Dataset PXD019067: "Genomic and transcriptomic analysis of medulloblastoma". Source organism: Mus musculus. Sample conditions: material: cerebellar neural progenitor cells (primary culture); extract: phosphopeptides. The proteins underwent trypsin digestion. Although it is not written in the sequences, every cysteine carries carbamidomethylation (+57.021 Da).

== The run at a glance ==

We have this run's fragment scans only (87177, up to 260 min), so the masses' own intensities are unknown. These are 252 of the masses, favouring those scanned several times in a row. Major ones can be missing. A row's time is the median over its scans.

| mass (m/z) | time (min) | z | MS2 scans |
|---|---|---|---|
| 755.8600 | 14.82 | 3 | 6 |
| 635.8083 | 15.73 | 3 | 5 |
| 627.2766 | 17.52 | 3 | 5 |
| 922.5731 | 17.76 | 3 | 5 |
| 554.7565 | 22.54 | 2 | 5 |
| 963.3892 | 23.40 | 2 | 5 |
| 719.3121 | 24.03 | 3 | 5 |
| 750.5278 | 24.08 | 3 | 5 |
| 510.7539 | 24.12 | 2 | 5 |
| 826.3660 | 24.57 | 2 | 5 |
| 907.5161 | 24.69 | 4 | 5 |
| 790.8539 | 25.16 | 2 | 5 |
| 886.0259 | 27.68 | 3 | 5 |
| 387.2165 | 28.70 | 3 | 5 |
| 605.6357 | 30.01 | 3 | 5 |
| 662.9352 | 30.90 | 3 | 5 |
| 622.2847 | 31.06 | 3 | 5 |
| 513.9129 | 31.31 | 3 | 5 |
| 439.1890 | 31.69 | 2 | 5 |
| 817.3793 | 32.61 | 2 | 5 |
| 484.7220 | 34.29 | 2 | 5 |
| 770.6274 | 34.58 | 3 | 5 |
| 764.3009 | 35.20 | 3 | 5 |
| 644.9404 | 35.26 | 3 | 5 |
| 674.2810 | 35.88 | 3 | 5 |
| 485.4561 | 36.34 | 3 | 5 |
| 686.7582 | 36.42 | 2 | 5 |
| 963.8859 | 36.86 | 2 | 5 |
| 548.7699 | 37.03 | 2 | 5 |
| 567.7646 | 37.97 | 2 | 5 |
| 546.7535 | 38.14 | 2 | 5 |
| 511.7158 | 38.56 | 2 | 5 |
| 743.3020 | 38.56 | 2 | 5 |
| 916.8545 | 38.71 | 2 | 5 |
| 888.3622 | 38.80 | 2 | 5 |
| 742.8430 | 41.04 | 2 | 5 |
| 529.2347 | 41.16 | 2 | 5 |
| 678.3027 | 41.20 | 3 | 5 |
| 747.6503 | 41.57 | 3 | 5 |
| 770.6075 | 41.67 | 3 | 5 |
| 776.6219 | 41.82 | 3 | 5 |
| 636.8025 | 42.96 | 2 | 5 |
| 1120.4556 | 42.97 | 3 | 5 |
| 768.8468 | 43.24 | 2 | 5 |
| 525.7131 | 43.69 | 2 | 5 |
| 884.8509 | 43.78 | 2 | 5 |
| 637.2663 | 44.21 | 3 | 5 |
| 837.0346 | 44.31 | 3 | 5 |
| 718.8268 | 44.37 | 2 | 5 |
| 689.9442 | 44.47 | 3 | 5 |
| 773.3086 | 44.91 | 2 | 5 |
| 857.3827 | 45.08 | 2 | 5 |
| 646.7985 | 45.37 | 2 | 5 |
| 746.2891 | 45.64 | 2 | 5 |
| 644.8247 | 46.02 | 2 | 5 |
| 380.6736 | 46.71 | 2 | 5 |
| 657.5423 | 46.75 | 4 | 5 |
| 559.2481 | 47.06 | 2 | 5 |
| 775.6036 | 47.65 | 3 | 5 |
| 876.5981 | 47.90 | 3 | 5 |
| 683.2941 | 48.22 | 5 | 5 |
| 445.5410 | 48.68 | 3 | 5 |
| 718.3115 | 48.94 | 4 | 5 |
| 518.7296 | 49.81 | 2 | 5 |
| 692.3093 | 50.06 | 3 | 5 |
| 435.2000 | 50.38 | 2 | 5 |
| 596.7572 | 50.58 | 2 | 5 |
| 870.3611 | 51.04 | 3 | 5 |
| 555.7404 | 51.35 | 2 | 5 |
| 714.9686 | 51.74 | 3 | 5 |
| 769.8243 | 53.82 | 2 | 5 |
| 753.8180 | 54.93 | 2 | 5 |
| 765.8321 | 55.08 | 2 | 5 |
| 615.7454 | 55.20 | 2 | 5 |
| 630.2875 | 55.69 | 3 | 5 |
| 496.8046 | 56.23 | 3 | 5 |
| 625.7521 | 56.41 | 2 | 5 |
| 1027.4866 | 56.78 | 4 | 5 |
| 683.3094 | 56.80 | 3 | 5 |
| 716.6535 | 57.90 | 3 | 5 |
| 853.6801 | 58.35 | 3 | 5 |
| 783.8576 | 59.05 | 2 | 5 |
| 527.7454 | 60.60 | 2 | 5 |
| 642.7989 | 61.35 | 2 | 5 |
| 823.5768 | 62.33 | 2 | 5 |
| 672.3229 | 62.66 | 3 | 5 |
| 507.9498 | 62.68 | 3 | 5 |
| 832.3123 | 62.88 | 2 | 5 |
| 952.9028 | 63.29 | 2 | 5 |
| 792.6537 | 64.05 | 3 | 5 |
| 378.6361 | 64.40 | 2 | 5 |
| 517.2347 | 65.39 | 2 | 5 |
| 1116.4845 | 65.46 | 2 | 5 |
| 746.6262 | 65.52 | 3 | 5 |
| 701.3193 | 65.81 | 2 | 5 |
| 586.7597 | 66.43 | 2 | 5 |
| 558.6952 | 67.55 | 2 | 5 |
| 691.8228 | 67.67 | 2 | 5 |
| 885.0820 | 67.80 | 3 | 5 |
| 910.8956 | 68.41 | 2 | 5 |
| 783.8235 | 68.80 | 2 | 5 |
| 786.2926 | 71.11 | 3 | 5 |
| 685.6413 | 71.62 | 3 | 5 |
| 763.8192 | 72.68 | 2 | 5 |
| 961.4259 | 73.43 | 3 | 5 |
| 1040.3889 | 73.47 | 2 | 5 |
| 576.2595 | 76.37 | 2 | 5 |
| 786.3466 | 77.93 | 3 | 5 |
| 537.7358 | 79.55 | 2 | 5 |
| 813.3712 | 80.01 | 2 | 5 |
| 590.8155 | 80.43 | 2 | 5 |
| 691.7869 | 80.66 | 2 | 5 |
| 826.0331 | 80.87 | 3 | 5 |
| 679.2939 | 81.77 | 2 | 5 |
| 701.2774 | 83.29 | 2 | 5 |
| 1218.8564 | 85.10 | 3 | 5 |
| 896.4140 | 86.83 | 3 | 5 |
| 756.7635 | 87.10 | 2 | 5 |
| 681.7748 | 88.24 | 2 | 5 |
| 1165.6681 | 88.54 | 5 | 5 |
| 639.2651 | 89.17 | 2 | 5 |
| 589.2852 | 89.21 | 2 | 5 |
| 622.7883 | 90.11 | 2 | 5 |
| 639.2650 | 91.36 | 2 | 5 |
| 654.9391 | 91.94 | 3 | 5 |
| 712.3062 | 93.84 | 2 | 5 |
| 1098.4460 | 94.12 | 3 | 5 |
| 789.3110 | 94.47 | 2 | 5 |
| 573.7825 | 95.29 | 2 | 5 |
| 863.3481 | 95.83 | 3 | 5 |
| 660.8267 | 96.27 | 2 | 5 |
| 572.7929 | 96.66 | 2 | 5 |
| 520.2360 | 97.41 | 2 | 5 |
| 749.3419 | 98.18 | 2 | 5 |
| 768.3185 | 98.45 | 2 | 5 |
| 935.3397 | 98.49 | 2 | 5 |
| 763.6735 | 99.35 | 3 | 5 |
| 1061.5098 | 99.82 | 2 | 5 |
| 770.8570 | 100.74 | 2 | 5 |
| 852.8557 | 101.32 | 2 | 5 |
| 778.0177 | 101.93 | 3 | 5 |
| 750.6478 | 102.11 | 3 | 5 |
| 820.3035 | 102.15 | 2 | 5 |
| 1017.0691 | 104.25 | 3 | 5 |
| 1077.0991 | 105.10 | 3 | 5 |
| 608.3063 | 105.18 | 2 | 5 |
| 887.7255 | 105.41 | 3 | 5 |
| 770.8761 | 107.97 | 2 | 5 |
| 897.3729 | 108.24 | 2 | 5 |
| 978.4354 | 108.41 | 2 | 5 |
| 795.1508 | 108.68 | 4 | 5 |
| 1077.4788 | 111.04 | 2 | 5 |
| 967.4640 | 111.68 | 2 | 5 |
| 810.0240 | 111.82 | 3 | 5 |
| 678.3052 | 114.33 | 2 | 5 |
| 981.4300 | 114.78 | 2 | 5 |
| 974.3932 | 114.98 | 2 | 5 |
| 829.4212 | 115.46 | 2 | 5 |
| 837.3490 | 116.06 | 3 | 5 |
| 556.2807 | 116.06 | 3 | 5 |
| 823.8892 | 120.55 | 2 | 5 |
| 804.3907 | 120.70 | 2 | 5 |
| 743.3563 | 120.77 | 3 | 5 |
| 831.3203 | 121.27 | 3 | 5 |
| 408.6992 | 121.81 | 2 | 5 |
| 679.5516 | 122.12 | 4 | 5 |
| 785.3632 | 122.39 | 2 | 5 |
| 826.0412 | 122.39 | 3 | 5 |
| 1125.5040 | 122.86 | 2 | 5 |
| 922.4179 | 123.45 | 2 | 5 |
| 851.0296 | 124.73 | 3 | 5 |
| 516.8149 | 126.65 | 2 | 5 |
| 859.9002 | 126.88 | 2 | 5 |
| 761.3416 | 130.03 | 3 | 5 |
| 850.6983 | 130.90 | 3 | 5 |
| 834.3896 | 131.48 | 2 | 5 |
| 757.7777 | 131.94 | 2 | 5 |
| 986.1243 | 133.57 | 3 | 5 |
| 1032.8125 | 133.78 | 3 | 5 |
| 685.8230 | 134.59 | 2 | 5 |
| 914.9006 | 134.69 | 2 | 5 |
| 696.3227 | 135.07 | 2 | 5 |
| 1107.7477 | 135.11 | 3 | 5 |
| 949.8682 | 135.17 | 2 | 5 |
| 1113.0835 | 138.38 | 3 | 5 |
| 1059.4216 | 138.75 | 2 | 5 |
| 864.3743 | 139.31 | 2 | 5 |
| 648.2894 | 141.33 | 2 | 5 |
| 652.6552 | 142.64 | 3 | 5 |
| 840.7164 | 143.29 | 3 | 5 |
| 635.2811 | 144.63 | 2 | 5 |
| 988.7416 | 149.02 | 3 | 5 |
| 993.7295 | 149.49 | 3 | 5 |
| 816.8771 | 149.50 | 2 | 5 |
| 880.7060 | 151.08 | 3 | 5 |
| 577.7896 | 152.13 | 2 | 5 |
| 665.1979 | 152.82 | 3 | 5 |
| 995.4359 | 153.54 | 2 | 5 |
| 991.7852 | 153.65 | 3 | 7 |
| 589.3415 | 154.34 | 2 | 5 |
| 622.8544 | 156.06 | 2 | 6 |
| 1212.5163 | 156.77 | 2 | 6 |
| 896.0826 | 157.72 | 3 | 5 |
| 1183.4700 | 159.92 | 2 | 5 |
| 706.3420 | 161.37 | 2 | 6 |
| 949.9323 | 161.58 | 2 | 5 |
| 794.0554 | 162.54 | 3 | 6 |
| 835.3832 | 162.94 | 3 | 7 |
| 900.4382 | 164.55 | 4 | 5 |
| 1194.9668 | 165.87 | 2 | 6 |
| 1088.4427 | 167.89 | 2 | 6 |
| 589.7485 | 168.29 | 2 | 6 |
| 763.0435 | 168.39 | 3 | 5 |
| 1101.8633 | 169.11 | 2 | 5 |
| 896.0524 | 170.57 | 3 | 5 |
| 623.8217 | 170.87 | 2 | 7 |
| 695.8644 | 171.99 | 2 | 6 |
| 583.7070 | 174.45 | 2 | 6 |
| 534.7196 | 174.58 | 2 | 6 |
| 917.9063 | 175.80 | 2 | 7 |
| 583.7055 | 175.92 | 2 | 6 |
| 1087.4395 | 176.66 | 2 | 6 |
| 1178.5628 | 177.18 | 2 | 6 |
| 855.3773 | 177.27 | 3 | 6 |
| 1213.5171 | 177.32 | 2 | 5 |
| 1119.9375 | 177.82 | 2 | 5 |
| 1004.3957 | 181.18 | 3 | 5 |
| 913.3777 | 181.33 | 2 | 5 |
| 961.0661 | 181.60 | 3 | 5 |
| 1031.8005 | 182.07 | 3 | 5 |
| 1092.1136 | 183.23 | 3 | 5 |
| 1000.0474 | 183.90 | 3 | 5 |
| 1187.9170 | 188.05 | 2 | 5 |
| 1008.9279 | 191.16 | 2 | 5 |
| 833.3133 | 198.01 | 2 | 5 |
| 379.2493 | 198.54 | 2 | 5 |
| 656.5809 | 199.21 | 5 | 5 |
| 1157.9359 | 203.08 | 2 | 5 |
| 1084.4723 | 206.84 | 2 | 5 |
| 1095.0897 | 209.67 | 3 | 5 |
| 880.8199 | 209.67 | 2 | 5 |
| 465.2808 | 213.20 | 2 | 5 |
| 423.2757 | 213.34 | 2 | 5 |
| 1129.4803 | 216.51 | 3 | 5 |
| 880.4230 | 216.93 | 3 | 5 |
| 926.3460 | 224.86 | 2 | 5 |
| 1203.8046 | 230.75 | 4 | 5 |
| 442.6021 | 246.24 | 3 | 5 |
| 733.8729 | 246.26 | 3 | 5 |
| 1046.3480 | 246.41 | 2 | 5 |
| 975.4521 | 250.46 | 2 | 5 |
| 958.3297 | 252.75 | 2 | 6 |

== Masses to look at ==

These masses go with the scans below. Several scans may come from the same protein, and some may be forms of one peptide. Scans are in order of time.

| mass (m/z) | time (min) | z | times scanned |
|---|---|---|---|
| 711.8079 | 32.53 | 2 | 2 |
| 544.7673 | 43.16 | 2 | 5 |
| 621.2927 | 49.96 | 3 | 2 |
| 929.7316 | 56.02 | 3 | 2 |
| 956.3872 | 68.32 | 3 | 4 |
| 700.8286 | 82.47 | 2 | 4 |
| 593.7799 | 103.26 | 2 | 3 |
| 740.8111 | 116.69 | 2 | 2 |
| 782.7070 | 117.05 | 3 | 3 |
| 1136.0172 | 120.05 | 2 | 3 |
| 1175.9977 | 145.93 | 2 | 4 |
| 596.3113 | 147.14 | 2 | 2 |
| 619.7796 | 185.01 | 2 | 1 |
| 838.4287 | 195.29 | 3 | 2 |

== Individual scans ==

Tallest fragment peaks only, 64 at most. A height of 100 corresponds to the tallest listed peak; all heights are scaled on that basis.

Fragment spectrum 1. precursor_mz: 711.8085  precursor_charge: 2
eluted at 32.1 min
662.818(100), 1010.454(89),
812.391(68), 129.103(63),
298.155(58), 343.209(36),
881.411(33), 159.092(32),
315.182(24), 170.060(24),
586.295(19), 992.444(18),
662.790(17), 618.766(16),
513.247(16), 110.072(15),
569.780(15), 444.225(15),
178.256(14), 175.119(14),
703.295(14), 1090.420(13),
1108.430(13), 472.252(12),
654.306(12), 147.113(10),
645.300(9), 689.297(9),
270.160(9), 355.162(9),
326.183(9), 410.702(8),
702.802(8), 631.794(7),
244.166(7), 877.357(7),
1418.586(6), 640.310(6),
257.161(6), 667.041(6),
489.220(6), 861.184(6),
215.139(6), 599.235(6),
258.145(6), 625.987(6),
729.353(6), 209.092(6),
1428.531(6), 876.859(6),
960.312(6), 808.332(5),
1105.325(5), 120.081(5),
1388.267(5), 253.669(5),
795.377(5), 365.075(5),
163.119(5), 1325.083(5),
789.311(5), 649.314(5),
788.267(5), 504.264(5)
Potential peptides:
  WKES(ph)PENEPAR (0.99)
From: Spindlin interactor and repressor of chromatin-binding protein (Spindoc, Q05AH6)
Fragment annotation:
* 175.119 = y1
* 343.209 = y3
* 472.252 = y4
* 586.295 = y5
* 812.391 = y7
* 1108.430 = y9
* 618.766 = y10++
* 315.182 = b2
* 444.225 = b3
* 326.183 = y3-NH3
* 881.411 = y8-H3PO4
* 1010.454 = y9-H3PO4
* 1090.420 = y9-H2O
* 569.780 = y10-H3PO4++
* 298.155 = b2-NH3
* 513.247 = b4-H3PO4
* 662.818 = parent-H3PO4++
* 702.802 = parent-H2O++
* 703.295 = parent-NH3++
* 258.145 = internal KE
* 159.092 = immonium W

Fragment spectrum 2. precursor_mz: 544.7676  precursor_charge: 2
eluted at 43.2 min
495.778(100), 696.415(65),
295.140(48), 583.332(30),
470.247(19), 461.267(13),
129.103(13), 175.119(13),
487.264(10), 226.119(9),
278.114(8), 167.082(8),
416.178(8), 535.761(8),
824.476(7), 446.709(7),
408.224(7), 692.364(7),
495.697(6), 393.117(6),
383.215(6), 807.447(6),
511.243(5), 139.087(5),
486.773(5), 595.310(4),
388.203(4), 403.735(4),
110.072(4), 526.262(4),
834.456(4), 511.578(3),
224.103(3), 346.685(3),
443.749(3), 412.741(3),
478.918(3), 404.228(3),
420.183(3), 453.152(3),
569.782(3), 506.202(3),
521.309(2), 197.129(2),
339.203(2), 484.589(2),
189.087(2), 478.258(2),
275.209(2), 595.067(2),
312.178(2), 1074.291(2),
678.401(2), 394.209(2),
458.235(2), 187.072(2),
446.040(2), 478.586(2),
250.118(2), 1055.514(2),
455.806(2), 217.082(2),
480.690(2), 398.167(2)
Potential peptides:
  S(ph)PQLLSAHR (0.99)
From: Rho guanine nucleotide exchange factor 26 (Arhgef26, D3YYY8)
Fragment annotation:
* 175.119 = y1
* 312.178 = y2
* 383.215 = y3
* 470.247 = y4
* 583.332 = y5
* 696.415 = y6
* 824.476 = y7
* 412.741 = y7++
* 461.267 = y8++
* 393.117 = b3
* 506.202 = b4
* 678.401 = y6-H2O
* 807.447 = y7-NH3
* 403.735 = y7-H2O++
* 404.228 = y7-NH3++
* 167.082 = b2-H3PO4
* 295.140 = b3-H3PO4
* 408.224 = b4-H3PO4
* 521.309 = b5-H3PO4
* 495.778 = parent-H3PO4++
* 535.761 = parent-H2O++
* 226.119 = internal PQ
* 339.203 = internal PQL
* 110.072 = immonium H

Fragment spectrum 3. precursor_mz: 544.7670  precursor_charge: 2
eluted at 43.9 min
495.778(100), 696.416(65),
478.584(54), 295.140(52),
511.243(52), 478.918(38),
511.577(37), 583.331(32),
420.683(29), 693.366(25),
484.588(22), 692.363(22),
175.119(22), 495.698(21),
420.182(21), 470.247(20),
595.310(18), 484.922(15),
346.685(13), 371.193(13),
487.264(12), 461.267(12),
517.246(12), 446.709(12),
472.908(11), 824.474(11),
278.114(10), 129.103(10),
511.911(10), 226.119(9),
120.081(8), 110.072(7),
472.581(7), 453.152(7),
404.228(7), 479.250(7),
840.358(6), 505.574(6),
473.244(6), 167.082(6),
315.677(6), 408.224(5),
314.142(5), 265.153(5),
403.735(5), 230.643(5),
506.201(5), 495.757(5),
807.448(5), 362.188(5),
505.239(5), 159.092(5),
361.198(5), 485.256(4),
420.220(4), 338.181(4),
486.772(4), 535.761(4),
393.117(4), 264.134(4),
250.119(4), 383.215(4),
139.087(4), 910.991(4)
The same precursor as scan 2. Recurring here: scan 2's b4, y1, y3, y4, y5, y6, y7 and y8++.
Potential peptides:
  S(ph)PQLLSAHR (0.99)
From: Rho guanine nucleotide exchange factor 26 (Arhgef26, D3YYY8)
Fragment annotation:
* 175.119 = y1
* 383.215 = y3
* 470.247 = y4
* 583.331 = y5
* 696.416 = y6
* 824.474 = y7
* 461.267 = y8++
* 393.117 = b3
* 506.201 = b4
* 807.448 = y7-NH3
* 403.735 = y7-H2O++
* 404.228 = y7-NH3++
* 167.082 = b2-H3PO4
* 295.140 = b3-H3PO4
* 408.224 = b4-H3PO4
* 495.778 = parent-H3PO4++
* 535.761 = parent-H2O++
* 110.072 = immonium H

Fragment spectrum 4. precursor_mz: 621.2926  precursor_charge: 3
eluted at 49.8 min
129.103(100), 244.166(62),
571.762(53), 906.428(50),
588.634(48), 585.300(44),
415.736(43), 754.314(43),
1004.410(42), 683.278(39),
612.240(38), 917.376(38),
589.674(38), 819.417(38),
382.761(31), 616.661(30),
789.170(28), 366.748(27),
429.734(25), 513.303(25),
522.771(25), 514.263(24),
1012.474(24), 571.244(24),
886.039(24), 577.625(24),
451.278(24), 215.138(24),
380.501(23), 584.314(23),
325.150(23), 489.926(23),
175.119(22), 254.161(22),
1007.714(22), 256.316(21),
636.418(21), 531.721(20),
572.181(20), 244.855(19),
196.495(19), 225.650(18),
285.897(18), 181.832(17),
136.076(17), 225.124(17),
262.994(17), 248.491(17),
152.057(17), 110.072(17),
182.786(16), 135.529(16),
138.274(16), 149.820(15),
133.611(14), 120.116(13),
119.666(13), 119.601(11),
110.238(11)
Potential peptides:
  RPKS(ph)PLVSYAASGGS(ph)PK (0.95)
From: Rho guanine nucleotide exchange factor 26 (Arhgef26, D3YYY8)
Fragment annotation:
* 244.166 = y2
* 612.240 = y6
* 683.278 = y7
* 754.314 = y8
* 917.376 = y9
* 1004.410 = y10
* 254.161 = b2
* 429.734 = b7++
* 129.103 = y1-H2O
* 514.263 = y6-H3PO4
* 585.300 = y7-H3PO4
* 906.428 = y10-H3PO4
* 451.278 = b4-H3PO4
* 588.634 = parent-H3PO4+++
* 136.076 = immonium Y

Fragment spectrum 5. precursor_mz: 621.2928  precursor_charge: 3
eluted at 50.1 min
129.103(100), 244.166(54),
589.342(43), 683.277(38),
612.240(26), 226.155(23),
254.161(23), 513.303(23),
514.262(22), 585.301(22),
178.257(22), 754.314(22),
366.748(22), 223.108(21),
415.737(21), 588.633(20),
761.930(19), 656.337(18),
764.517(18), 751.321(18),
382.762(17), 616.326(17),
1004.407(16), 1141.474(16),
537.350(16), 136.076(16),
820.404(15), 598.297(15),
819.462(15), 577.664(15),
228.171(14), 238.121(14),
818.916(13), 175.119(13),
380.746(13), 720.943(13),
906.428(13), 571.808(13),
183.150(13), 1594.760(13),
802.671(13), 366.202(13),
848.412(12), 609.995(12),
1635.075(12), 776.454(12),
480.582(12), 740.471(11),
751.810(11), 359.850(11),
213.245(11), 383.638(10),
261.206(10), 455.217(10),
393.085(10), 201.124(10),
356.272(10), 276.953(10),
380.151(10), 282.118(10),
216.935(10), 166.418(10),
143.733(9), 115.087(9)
The same precursor as scan 4 and at about the same time. Recurring here: that scan's b2, y2, y6, y7, y8 and y10.
Potential peptides:
  RPKS(ph)PLVSYAASGGS(ph)PK (0.85)
From: Rho guanine nucleotide exchange factor 26 (Arhgef26, D3YYY8)
Fragment annotation:
* 244.166 = y2
* 612.240 = y6
* 683.277 = y7
* 754.314 = y8
* 1004.407 = y10
* 254.161 = b2
* 129.103 = y1-H2O
* 226.155 = y2-H2O
* 514.262 = y6-H3PO4
* 585.301 = y7-H3PO4
* 656.337 = y8-H3PO4
* 906.428 = y10-H3PO4
* 380.746 = b7-H3PO4++
* 588.633 = parent-H3PO4+++
* 136.076 = immonium Y

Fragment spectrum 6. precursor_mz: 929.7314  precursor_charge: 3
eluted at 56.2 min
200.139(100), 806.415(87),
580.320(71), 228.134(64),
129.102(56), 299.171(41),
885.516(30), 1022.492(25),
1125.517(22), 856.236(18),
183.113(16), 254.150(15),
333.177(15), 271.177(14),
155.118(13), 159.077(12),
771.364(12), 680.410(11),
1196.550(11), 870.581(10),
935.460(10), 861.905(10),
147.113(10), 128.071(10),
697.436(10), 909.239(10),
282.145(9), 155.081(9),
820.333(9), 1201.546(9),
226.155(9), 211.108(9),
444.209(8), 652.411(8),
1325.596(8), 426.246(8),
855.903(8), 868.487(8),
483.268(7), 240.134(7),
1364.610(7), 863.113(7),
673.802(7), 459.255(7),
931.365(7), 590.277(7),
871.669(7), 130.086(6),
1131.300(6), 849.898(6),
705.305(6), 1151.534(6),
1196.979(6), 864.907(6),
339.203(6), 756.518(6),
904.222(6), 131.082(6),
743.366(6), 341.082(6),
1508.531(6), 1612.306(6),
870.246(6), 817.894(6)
Potential peptides:
  SAEPTREPGAEAESGS(ph)ESEPEPGPGPR (0.55)
  SAEPTREPGAEAES(ph)GSESEPEPGPGPR (0.45)
From: Protein unc-119 homolog A (Unc119, Q9Z2R6)
Fragment annotation (best match):
* 426.246 = y4
* 483.268 = y5
* 580.320 = y6
* 806.415 = y8
* 935.460 = y9
* 1022.492 = y10
* 1151.534 = y11
* 159.077 = b2
* 771.364 = b7
* 1125.517 = b11
* 1196.550 = b12
* 1325.596 = b13
* 1364.610 = y14-H3PO4
* 1201.546 = y24-H3PO4++
* 131.082 = a2
* 743.366 = a7

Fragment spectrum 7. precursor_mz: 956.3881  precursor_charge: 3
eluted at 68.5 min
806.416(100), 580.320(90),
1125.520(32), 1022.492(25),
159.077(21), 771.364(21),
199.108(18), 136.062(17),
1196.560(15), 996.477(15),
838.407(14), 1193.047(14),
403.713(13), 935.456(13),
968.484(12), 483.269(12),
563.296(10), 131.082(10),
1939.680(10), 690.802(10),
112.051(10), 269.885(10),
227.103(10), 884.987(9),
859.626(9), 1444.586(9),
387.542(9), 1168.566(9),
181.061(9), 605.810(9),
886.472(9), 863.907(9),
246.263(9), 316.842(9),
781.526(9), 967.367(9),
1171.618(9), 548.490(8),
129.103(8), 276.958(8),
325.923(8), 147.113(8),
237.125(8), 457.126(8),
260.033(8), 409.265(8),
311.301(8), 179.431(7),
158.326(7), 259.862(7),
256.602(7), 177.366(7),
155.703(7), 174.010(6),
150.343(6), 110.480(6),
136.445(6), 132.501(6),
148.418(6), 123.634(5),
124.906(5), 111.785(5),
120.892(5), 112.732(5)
Potential peptides:
  SAEPTREPGAEAES(ph)GS(ph)ESEPEPGPGPR (0.90)
From: Protein unc-119 homolog A (Unc119, Q9Z2R6)
Fragment annotation:
* 483.269 = y5
* 580.320 = y6
* 806.416 = y8
* 403.713 = y8++
* 935.456 = y9
* 1022.492 = y10
* 159.077 = b2
* 771.364 = b7
* 996.477 = b10
* 1125.520 = b11
* 1196.560 = b12
* 563.296 = y6-NH3
* 1444.586 = y14-H3PO4
* 131.082 = a2
* 968.484 = a10
* 1168.566 = a12
* 199.108 = internal PT
* 227.103 = internal EP

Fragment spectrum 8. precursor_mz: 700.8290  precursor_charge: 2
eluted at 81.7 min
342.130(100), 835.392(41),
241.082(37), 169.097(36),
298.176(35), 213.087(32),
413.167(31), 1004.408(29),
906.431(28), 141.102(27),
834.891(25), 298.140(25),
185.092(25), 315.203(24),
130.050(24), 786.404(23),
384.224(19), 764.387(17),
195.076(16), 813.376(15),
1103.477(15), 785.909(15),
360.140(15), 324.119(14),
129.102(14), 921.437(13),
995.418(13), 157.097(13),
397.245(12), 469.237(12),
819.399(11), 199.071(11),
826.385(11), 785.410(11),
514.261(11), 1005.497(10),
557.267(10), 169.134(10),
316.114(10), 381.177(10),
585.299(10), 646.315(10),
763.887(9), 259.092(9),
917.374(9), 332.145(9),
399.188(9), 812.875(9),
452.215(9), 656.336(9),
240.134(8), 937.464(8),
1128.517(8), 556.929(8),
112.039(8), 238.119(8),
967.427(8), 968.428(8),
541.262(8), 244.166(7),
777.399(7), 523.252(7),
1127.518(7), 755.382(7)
Compared with scan 4, the neutral mass is about 461.21 Da lighter. Shared peaks include scan 4's y2, y9 and y10.
Potential peptides:
  SPLVSYAASGGS(ph)PK (0.70)
  SPLVSYAAS(ph)GGSPK (0.30)
From: Rho guanine nucleotide exchange factor 26 (Arhgef26, D3YYY8)
Fragment annotation (best match):
* 244.166 = y2
* 917.374 = y9
* 1004.408 = y10
* 1103.477 = y11
* 185.092 = b2
* 298.176 = b3
* 397.245 = b4
* 129.102 = y1-H2O
* 514.261 = y6-H3PO4
* 585.299 = y7-H3PO4
* 656.336 = y8-H3PO4
* 819.399 = y9-H3PO4
* 906.431 = y10-H3PO4
* 1005.497 = y11-H3PO4
* 157.097 = a2

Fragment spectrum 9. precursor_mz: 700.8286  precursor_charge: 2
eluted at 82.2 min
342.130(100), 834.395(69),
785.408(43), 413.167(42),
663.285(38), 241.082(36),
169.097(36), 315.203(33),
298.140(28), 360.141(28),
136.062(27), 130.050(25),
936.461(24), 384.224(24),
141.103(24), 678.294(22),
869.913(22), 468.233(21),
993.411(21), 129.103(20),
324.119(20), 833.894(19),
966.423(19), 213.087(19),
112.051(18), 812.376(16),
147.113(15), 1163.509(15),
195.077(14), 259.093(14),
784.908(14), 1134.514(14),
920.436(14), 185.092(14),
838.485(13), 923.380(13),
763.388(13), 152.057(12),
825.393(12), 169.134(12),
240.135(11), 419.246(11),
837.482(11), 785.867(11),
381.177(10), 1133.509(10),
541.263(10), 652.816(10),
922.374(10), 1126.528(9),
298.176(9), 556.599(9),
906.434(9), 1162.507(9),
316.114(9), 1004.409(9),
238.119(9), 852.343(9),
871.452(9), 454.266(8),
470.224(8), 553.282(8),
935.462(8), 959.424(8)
Potential peptides:
  SPLVS(ph)YAASGGSPK (0.70)
  SPLVSYAAS(ph)GGSPK (0.10)
  SPLVSYAASGGS(ph)PK (0.10)
From: Rho guanine nucleotide exchange factor 26 (Arhgef26, D3YYY8)
Fragment annotation (best match):
* 147.113 = y1
* 1004.409 = y10
* 185.092 = b2
* 298.176 = b3
* 129.103 = y1-H2O
* 906.434 = y10-H3PO4

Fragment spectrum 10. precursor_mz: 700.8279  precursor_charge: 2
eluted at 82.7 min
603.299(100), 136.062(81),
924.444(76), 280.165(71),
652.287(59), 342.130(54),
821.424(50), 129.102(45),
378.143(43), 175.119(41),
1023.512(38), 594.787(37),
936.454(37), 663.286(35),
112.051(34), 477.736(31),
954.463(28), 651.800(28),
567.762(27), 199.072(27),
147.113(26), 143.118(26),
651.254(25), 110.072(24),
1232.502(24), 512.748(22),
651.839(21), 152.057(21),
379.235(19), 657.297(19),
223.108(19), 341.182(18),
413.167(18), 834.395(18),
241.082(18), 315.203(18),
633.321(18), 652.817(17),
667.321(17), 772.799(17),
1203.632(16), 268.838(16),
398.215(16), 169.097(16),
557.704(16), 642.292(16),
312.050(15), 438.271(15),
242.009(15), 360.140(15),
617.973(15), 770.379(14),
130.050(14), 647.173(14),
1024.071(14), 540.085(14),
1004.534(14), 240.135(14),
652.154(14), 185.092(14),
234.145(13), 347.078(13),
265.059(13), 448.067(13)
Potential peptides:
  S(ph)PLVSYAASGGSPK (0.90)
From: Rho guanine nucleotide exchange factor 26 (Arhgef26, D3YYY8)
Fragment annotation:
* 147.113 = y1
* 924.444 = y10
* 1023.512 = y11
* 265.059 = b2
* 378.143 = b3
* 129.102 = y1-H2O
* 280.165 = b3-H3PO4
* 379.235 = b4-H3PO4
* 651.839 = parent-H3PO4++

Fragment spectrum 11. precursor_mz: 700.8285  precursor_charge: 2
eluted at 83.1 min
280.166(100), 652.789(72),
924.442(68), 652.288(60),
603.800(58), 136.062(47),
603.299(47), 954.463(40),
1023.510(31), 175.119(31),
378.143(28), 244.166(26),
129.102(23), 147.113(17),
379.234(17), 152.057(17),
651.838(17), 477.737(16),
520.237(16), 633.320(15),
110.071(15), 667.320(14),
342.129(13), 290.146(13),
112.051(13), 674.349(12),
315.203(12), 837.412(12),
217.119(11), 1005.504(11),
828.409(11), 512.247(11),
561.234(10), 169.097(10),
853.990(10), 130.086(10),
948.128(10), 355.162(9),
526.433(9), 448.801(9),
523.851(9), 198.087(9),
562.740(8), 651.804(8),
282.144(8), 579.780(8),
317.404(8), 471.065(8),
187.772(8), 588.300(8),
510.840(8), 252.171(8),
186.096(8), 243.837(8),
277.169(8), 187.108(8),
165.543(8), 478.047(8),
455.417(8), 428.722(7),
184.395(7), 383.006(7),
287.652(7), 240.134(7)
The same precursor as scan 10 and at about the same time. Shared peaks include that scan's b3, y1, y10 and y11.
Potential peptides:
  S(ph)PLVSYAASGGSPK (0.99)
From: Rho guanine nucleotide exchange factor 26 (Arhgef26, D3YYY8)
Fragment annotation:
* 147.113 = y1
* 244.166 = y2
* 674.349 = y8
* 837.412 = y9
* 924.442 = y10
* 1023.510 = y11
* 378.143 = b3
* 129.102 = y1-H2O
* 130.086 = y1-NH3
* 1005.504 = y11-H2O
* 280.166 = b3-H3PO4
* 379.234 = b4-H3PO4
* 651.838 = parent-H3PO4++

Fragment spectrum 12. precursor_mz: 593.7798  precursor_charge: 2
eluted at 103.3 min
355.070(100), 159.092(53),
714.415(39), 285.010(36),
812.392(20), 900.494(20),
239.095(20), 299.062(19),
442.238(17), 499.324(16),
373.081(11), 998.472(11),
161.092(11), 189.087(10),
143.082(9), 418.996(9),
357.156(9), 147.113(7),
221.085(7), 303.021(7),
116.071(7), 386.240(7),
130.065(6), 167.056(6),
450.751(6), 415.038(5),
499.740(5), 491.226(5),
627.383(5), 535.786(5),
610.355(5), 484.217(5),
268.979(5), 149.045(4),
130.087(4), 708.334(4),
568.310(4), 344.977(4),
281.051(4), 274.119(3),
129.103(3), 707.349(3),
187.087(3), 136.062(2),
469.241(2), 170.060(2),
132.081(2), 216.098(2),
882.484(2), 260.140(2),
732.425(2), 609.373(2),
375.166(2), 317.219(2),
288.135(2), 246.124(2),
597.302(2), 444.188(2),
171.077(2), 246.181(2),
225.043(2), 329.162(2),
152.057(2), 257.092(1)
Potential peptides:
  STWSQLS(ph)AVK (0.99)
From: Rho guanine nucleotide exchange factor 26 (Arhgef26, D3YYY8)
Fragment annotation:
* 147.113 = y1
* 246.181 = y2
* 317.219 = y3
* 484.217 = y4
* 597.302 = y5
* 812.392 = y7
* 998.472 = y8
* 499.740 = y8++
* 189.087 = b2
* 375.166 = b3
* 129.103 = y1-H2O
* 130.087 = y1-NH3
* 386.240 = y4-H3PO4
* 499.324 = y5-H3PO4
* 627.383 = y6-H3PO4
* 707.349 = y6-H2O
* 708.334 = y6-NH3
* 714.415 = y7-H3PO4
* 900.494 = y8-H3PO4
* 450.751 = y8-H3PO4++
* 491.226 = y8-NH3++
* 171.077 = b2-H2O
* 357.156 = b3-H2O
* 444.188 = b4-H2O
* 161.092 = a2
* 216.098 = internal SQ
* 246.124 = internal WS-CO
* 260.140 = internal TW-CO
* 274.119 = internal WS
* 288.135 = internal TW
* 159.092 = immonium W

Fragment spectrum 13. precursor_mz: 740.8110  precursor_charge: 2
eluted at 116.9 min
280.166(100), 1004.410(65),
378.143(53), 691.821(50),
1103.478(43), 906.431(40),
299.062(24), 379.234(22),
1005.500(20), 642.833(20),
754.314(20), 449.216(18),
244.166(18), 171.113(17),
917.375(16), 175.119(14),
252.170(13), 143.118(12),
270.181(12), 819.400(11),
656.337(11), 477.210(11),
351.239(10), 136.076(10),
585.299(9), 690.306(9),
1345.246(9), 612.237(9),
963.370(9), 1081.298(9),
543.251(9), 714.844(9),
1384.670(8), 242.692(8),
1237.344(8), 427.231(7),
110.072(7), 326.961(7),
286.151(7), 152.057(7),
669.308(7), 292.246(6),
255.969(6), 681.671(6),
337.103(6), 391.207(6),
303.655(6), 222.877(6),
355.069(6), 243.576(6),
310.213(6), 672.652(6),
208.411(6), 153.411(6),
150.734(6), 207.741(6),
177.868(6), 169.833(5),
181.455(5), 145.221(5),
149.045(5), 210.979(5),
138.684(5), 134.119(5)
Compared with scan 11, this peptide measures about 79.97 Da heavier. The peaks in common include that scan's b3 and y2. Shifted by that mass: scan 11's y8 to 754.314, y9 to 917.375, y10 to 1004.410, y11 to 1103.478.
Potential peptides:
  S(ph)PLVSYAASGGS(ph)PK (0.95)
From: Rho guanine nucleotide exchange factor 26 (Arhgef26, D3YYY8)
Fragment annotation:
* 244.166 = y2
* 612.237 = y6
* 754.314 = y8
* 917.375 = y9
* 1004.410 = y10
* 1103.478 = y11
* 378.143 = b3
* 477.210 = b4
* 427.231 = y5-H3PO4
* 585.299 = y7-H3PO4
* 656.337 = y8-H3PO4
* 819.400 = y9-H3PO4
* 906.431 = y10-H3PO4
* 1005.500 = y11-H3PO4
* 280.166 = b3-H3PO4
* 379.234 = b4-H3PO4
* 449.216 = a4
* 691.821 = parent-H3PO4++
* 310.213 = internal PLV
* 136.076 = immonium Y

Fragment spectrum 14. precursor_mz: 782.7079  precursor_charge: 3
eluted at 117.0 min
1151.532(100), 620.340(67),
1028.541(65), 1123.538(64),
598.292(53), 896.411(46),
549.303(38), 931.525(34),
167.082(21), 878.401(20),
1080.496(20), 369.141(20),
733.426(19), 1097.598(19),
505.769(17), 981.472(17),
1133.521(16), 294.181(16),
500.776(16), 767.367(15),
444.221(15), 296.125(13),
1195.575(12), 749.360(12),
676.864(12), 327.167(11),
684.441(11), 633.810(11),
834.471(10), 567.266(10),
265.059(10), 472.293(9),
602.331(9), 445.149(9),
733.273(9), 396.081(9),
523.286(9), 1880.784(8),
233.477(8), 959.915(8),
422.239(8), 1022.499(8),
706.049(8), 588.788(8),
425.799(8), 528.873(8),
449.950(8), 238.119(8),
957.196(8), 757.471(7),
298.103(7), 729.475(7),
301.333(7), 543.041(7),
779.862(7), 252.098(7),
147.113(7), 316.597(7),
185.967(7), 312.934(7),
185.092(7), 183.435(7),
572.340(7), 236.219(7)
Potential peptides:
  EASRPPEEPSAPS(ph)PTLPTQFK (0.99)
From: Negative elongation factor A (Nelfa, Q8BG30)
Fragment annotation:
* 147.113 = y1
* 294.181 = y2
* 422.239 = y3
* 523.286 = y4
* 620.340 = y5
* 733.426 = y6
* 834.471 = y7
* 931.525 = y8
* 1195.575 = y10
* 598.292 = y10++
* 633.810 = y11++
* 444.221 = b4
* 767.367 = b7
* 896.411 = b8
* 1080.496 = b10
* 1151.532 = b11
* 602.331 = y5-H2O
* 500.776 = y9-H3PO4++
* 1097.598 = y10-H3PO4
* 549.303 = y10-H3PO4++
* 676.864 = y13-H3PO4++
* 749.360 = b7-H2O
* 878.401 = b8-H2O
* 1133.521 = b11-H2O
* 567.266 = b11-H2O++
* 1123.538 = a11
* 167.082 = internal PS-H2O
* 185.092 = internal PS
* 265.059 = internal PS(ph)
* 327.167 = internal PTQ

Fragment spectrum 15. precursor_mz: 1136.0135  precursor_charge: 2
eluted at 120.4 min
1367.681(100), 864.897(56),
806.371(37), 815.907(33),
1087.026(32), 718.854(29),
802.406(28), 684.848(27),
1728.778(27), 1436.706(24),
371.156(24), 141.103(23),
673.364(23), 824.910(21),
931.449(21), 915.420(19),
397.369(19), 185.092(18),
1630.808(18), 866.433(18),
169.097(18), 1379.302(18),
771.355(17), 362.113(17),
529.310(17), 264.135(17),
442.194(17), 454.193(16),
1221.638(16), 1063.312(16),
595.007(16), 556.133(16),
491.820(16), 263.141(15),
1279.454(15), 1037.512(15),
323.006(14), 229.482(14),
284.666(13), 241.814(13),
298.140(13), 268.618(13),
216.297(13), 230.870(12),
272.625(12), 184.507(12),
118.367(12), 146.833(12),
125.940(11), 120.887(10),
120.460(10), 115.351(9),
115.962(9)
Potential peptides:
  APSGETPPS(ph)PPLEEEGSPGLSR (0.90)
From: Zinc finger protein 219 (Znf219, Q6IQX8)
Fragment annotation:
* 529.310 = y5
* 673.364 = y7
* 802.406 = y8
* 931.449 = y9
* 1367.681 = y13
* 1728.778 = y16
* 864.897 = y16++
* 915.420 = y17++
* 169.097 = b2
* 442.194 = b5
* 1436.706 = y14-H3PO4
* 718.854 = y14-H3PO4++
* 1630.808 = y16-H3PO4
* 815.907 = y16-H3PO4++
* 866.433 = y17-H3PO4++
* 806.371 = b9-H3PO4
* 141.103 = a2
* 1087.026 = parent-H3PO4++
* 185.092 = internal PS
* 362.113 = internal PPS(ph)
* 371.156 = internal PSGE

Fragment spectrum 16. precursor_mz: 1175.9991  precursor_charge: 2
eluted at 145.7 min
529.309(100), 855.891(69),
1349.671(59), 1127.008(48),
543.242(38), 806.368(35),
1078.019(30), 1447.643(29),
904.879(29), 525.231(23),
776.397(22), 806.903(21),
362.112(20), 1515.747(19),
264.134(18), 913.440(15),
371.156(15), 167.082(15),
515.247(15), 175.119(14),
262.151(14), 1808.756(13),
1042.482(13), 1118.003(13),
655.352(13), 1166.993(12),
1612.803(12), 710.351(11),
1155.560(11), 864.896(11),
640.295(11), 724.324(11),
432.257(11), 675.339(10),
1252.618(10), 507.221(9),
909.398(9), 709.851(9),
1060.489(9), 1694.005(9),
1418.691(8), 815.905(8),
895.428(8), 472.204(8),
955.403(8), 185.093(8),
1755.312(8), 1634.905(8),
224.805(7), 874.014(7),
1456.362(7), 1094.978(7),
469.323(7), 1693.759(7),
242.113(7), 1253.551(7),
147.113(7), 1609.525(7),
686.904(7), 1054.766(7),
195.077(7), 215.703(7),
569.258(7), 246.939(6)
Relative to scan 15, the neutral mass is about 79.97 Da heavier. Recurring here: that scan's y5. Shifted by that mass, divided by the ion's charge: scan 15's y13 to 1447.643, y16 to 1808.756, y16++ to 904.879, y17++ to 955.403.
Potential peptides:
  APSGETPPS(ph)PPLEEEGS(ph)PGLSR (0.99)
From: Zinc finger protein 219 (Znf219, Q6IQX8)
Fragment annotation:
* 175.119 = y1
* 262.151 = y2
* 432.257 = y4
* 529.309 = y5
* 1253.551 = y11
* 1447.643 = y13
* 724.324 = y13++
* 1808.756 = y16
* 904.879 = y16++
* 955.403 = y17++
* 543.242 = b6
* 640.295 = b7
* 655.352 = y7-H3PO4
* 913.440 = y9-H3PO4
* 1042.482 = y10-H3PO4
* 1155.560 = y11-H3PO4
* 1252.618 = y12-H3PO4
* 1349.671 = y13-H3PO4
* 675.339 = y13-H3PO4++
* 855.891 = y16-H3PO4++
* 525.231 = b6-H2O
* 806.368 = b9-H3PO4
* 515.247 = a6
* 1127.008 = parent-H3PO4++
* 1166.993 = parent-H2O++
* 167.082 = internal PS-H2O
* 185.093 = internal PS
* 242.113 = internal PSG
* 362.112 = internal PPS(ph)
* 371.156 = internal PSGE
* 472.204 = internal PSGET
* 569.258 = internal PSGETP

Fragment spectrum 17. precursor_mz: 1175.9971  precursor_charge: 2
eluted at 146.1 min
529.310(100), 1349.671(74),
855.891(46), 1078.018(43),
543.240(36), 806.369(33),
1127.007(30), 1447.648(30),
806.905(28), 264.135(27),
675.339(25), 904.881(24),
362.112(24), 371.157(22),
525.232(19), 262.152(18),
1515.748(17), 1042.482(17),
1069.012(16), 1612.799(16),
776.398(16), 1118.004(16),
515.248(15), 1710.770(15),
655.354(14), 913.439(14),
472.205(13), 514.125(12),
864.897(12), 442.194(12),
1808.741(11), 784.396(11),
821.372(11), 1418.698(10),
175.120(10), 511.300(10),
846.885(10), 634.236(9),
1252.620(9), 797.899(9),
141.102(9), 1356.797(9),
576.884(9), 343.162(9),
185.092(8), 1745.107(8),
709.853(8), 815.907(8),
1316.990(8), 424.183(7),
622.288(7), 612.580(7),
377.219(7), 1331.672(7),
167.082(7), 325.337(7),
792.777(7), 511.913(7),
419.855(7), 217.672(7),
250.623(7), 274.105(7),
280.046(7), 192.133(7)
The same precursor as scan 16 and at about the same time. The peaks in common include scan 16's b6, y1, y2, y5, y13, y16 and y16++.
Potential peptides:
  APSGETPPS(ph)PPLEEEGS(ph)PGLSR (0.99)
From: Zinc finger protein 219 (Znf219, Q6IQX8)
Fragment annotation:
* 175.120 = y1
* 262.152 = y2
* 529.310 = y5
* 1447.648 = y13
* 1808.741 = y16
* 904.881 = y16++
* 442.194 = b5
* 543.240 = b6
* 511.300 = y5-H2O
* 655.354 = y7-H3PO4
* 784.396 = y8-H3PO4
* 913.439 = y9-H3PO4
* 1042.482 = y10-H3PO4
* 1252.620 = y12-H3PO4
* 1349.671 = y13-H3PO4
* 675.339 = y13-H3PO4++
* 1710.770 = y16-H3PO4
* 855.891 = y16-H3PO4++
* 424.183 = b5-H2O
* 525.232 = b6-H2O
* 622.288 = b7-H2O
* 806.369 = b9-H3PO4
* 141.102 = a2
* 515.248 = a6
* 1127.007 = parent-H3PO4++
* 167.082 = internal PS-H2O
* 185.092 = internal PS
* 274.105 = internal SGE
* 362.112 = internal PPS(ph)
* 371.157 = internal PSGE
* 472.205 = internal PSGET

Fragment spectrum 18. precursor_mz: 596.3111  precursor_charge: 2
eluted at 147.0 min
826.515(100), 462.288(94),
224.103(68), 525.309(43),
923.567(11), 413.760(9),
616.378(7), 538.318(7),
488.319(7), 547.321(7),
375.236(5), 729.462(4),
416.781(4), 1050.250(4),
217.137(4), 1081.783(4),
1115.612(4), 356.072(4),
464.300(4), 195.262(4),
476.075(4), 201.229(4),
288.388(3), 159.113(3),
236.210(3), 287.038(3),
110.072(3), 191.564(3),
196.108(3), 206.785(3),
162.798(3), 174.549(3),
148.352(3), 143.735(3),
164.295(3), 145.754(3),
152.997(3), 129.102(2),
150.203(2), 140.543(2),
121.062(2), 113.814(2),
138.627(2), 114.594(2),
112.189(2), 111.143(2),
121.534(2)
Potential peptides:
  S(ph)TPPLQLLSR (0.50)
  ST(ph)PPLQLLSR (0.45)
From: Rho guanine nucleotide exchange factor 26 (Arhgef26, D3YYY8)
Fragment annotation (best match):
* 375.236 = y3
* 488.319 = y4
* 616.378 = y5
* 729.462 = y6
* 826.515 = y7
* 413.760 = y7++
* 923.567 = y8
* 462.288 = y8++
* 547.321 = parent-H3PO4++

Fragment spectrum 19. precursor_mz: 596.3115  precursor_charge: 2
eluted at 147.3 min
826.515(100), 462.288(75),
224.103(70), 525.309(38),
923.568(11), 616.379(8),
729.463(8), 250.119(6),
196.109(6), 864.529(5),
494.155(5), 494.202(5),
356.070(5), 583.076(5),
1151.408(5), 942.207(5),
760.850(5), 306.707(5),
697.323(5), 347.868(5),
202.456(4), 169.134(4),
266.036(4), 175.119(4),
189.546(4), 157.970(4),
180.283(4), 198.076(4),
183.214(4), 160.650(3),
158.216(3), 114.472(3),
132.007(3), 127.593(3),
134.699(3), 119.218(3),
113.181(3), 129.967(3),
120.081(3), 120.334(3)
Potential peptides:
  S(ph)TPPLQLLSR (0.55)
  ST(ph)PPLQLLSR (0.40)
From: Rho guanine nucleotide exchange factor 26 (Arhgef26, D3YYY8)
Fragment annotation (best match):
* 175.119 = y1
* 616.379 = y5
* 729.463 = y6
* 826.515 = y7
* 923.568 = y8
* 462.288 = y8++

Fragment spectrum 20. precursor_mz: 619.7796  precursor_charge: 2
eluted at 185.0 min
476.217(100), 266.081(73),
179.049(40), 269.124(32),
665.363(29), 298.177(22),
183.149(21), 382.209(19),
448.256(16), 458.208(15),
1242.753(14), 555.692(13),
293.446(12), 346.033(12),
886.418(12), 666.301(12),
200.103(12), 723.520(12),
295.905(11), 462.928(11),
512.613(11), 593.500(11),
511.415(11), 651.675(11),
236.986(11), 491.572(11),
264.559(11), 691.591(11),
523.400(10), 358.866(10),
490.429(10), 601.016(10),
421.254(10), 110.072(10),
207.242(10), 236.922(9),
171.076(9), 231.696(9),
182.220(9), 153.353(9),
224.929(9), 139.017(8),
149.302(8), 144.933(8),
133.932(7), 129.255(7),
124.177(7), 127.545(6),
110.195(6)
Potential peptides:
  AQS(ph)LPSVPLSC (0.85)
  AQSLPS(ph)VPLSC (0.15)
From: Patatin-like phospholipase domain-containing protein 2 (Pnpla2, Q8BJ56)
Fragment annotation (best match):
* 179.049 = y1
* 266.081 = y2
* 476.217 = y4
* 200.103 = b2
* 458.208 = y4-H2O
* 269.124 = b3-H3PO4
* 382.209 = b4-H3PO4
* 665.363 = b7-H3PO4
* 298.177 = internal LPS

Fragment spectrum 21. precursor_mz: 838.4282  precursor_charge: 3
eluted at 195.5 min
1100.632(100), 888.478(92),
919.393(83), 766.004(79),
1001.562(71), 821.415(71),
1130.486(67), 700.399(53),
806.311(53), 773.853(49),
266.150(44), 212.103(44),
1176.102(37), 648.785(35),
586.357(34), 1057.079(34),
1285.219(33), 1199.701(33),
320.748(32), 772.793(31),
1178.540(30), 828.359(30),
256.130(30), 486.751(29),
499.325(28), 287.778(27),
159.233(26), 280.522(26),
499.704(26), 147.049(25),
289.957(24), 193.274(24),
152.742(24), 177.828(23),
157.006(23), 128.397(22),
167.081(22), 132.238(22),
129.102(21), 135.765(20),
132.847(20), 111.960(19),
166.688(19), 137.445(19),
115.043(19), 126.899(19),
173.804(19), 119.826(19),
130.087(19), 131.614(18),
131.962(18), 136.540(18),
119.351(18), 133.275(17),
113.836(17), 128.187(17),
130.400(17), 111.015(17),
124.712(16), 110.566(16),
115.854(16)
Potential peptides:
  LPS(ph)QGNELPNPSVVLSTNSPAALK (0.90)
From: Rho guanine nucleotide exchange factor 26 (Arhgef26, D3YYY8)
Fragment annotation:
* 499.325 = y5
* 586.357 = y6
* 700.399 = y7
* 888.478 = y9
* 1001.562 = y10
* 1100.632 = y11
* 1199.701 = y12
* 806.311 = b7
* 919.393 = b8
* 1130.486 = b10
* 129.102 = y1-H2O
* 130.087 = y1-NH3
* 821.415 = b8-H3PO4
* 256.130 = internal SPA

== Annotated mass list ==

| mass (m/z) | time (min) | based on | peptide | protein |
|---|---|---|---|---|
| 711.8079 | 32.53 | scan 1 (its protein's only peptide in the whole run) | WKES(ph)PENEPAR | Spindoc (rests on one peptide) |
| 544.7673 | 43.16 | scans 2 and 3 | S(ph)PQLLSAHR | Arhgef26 |
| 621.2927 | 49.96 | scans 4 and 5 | RPKS(ph)PLVSYAASGGS(ph)PK | Arhgef26 |
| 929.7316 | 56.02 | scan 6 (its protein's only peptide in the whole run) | SAEPTREPGAEAESGS(ph)ESEPEPGPGPR (site uncertain) | Unc119 (rests on one peptide) |
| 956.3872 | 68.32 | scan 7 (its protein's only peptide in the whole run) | SAEPTREPGAEAES(ph)GS(ph)ESEPEPGPGPR | Unc119 (rests on one peptide) |
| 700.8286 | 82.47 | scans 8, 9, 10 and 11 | S(ph)PLVSYAASGGSPK | Arhgef26 |
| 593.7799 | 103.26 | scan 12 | STWSQLS(ph)AVK | Arhgef26 |
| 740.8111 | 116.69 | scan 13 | S(ph)PLVSYAASGGS(ph)PK | Arhgef26 |
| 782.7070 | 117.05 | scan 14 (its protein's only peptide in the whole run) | EASRPPEEPSAPS(ph)PTLPTQFK | Nelfa (rests on one peptide) |
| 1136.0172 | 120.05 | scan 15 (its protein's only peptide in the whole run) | APSGETPPS(ph)PPLEEEGSPGLSR | Znf219 (rests on one peptide) |
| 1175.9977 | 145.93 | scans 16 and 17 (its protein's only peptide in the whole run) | APSGETPPS(ph)PPLEEEGS(ph)PGLSR | Znf219 (rests on one peptide) |
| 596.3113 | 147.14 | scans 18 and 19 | S(ph)TPPLQLLSR (site uncertain) | Arhgef26 |
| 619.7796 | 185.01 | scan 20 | AQS(ph)LPSVPLSC (site uncertain) | Pnpla2 |
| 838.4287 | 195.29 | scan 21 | LPS(ph)QGNELPNPSVVLSTNSPAALK | Arhgef26 |

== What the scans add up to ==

- Scans 2, 3, 4, 5, 8, 9, 10, 11, 12, 13, 18, 19 and 21: 6 peptides of Rho guanine nucleotide exchange factor 26 (Arhgef26, D3YYY8). These scans cover residues 22-31, 79-87, 109-125, 219-242 and 414-423 of its 869 residues.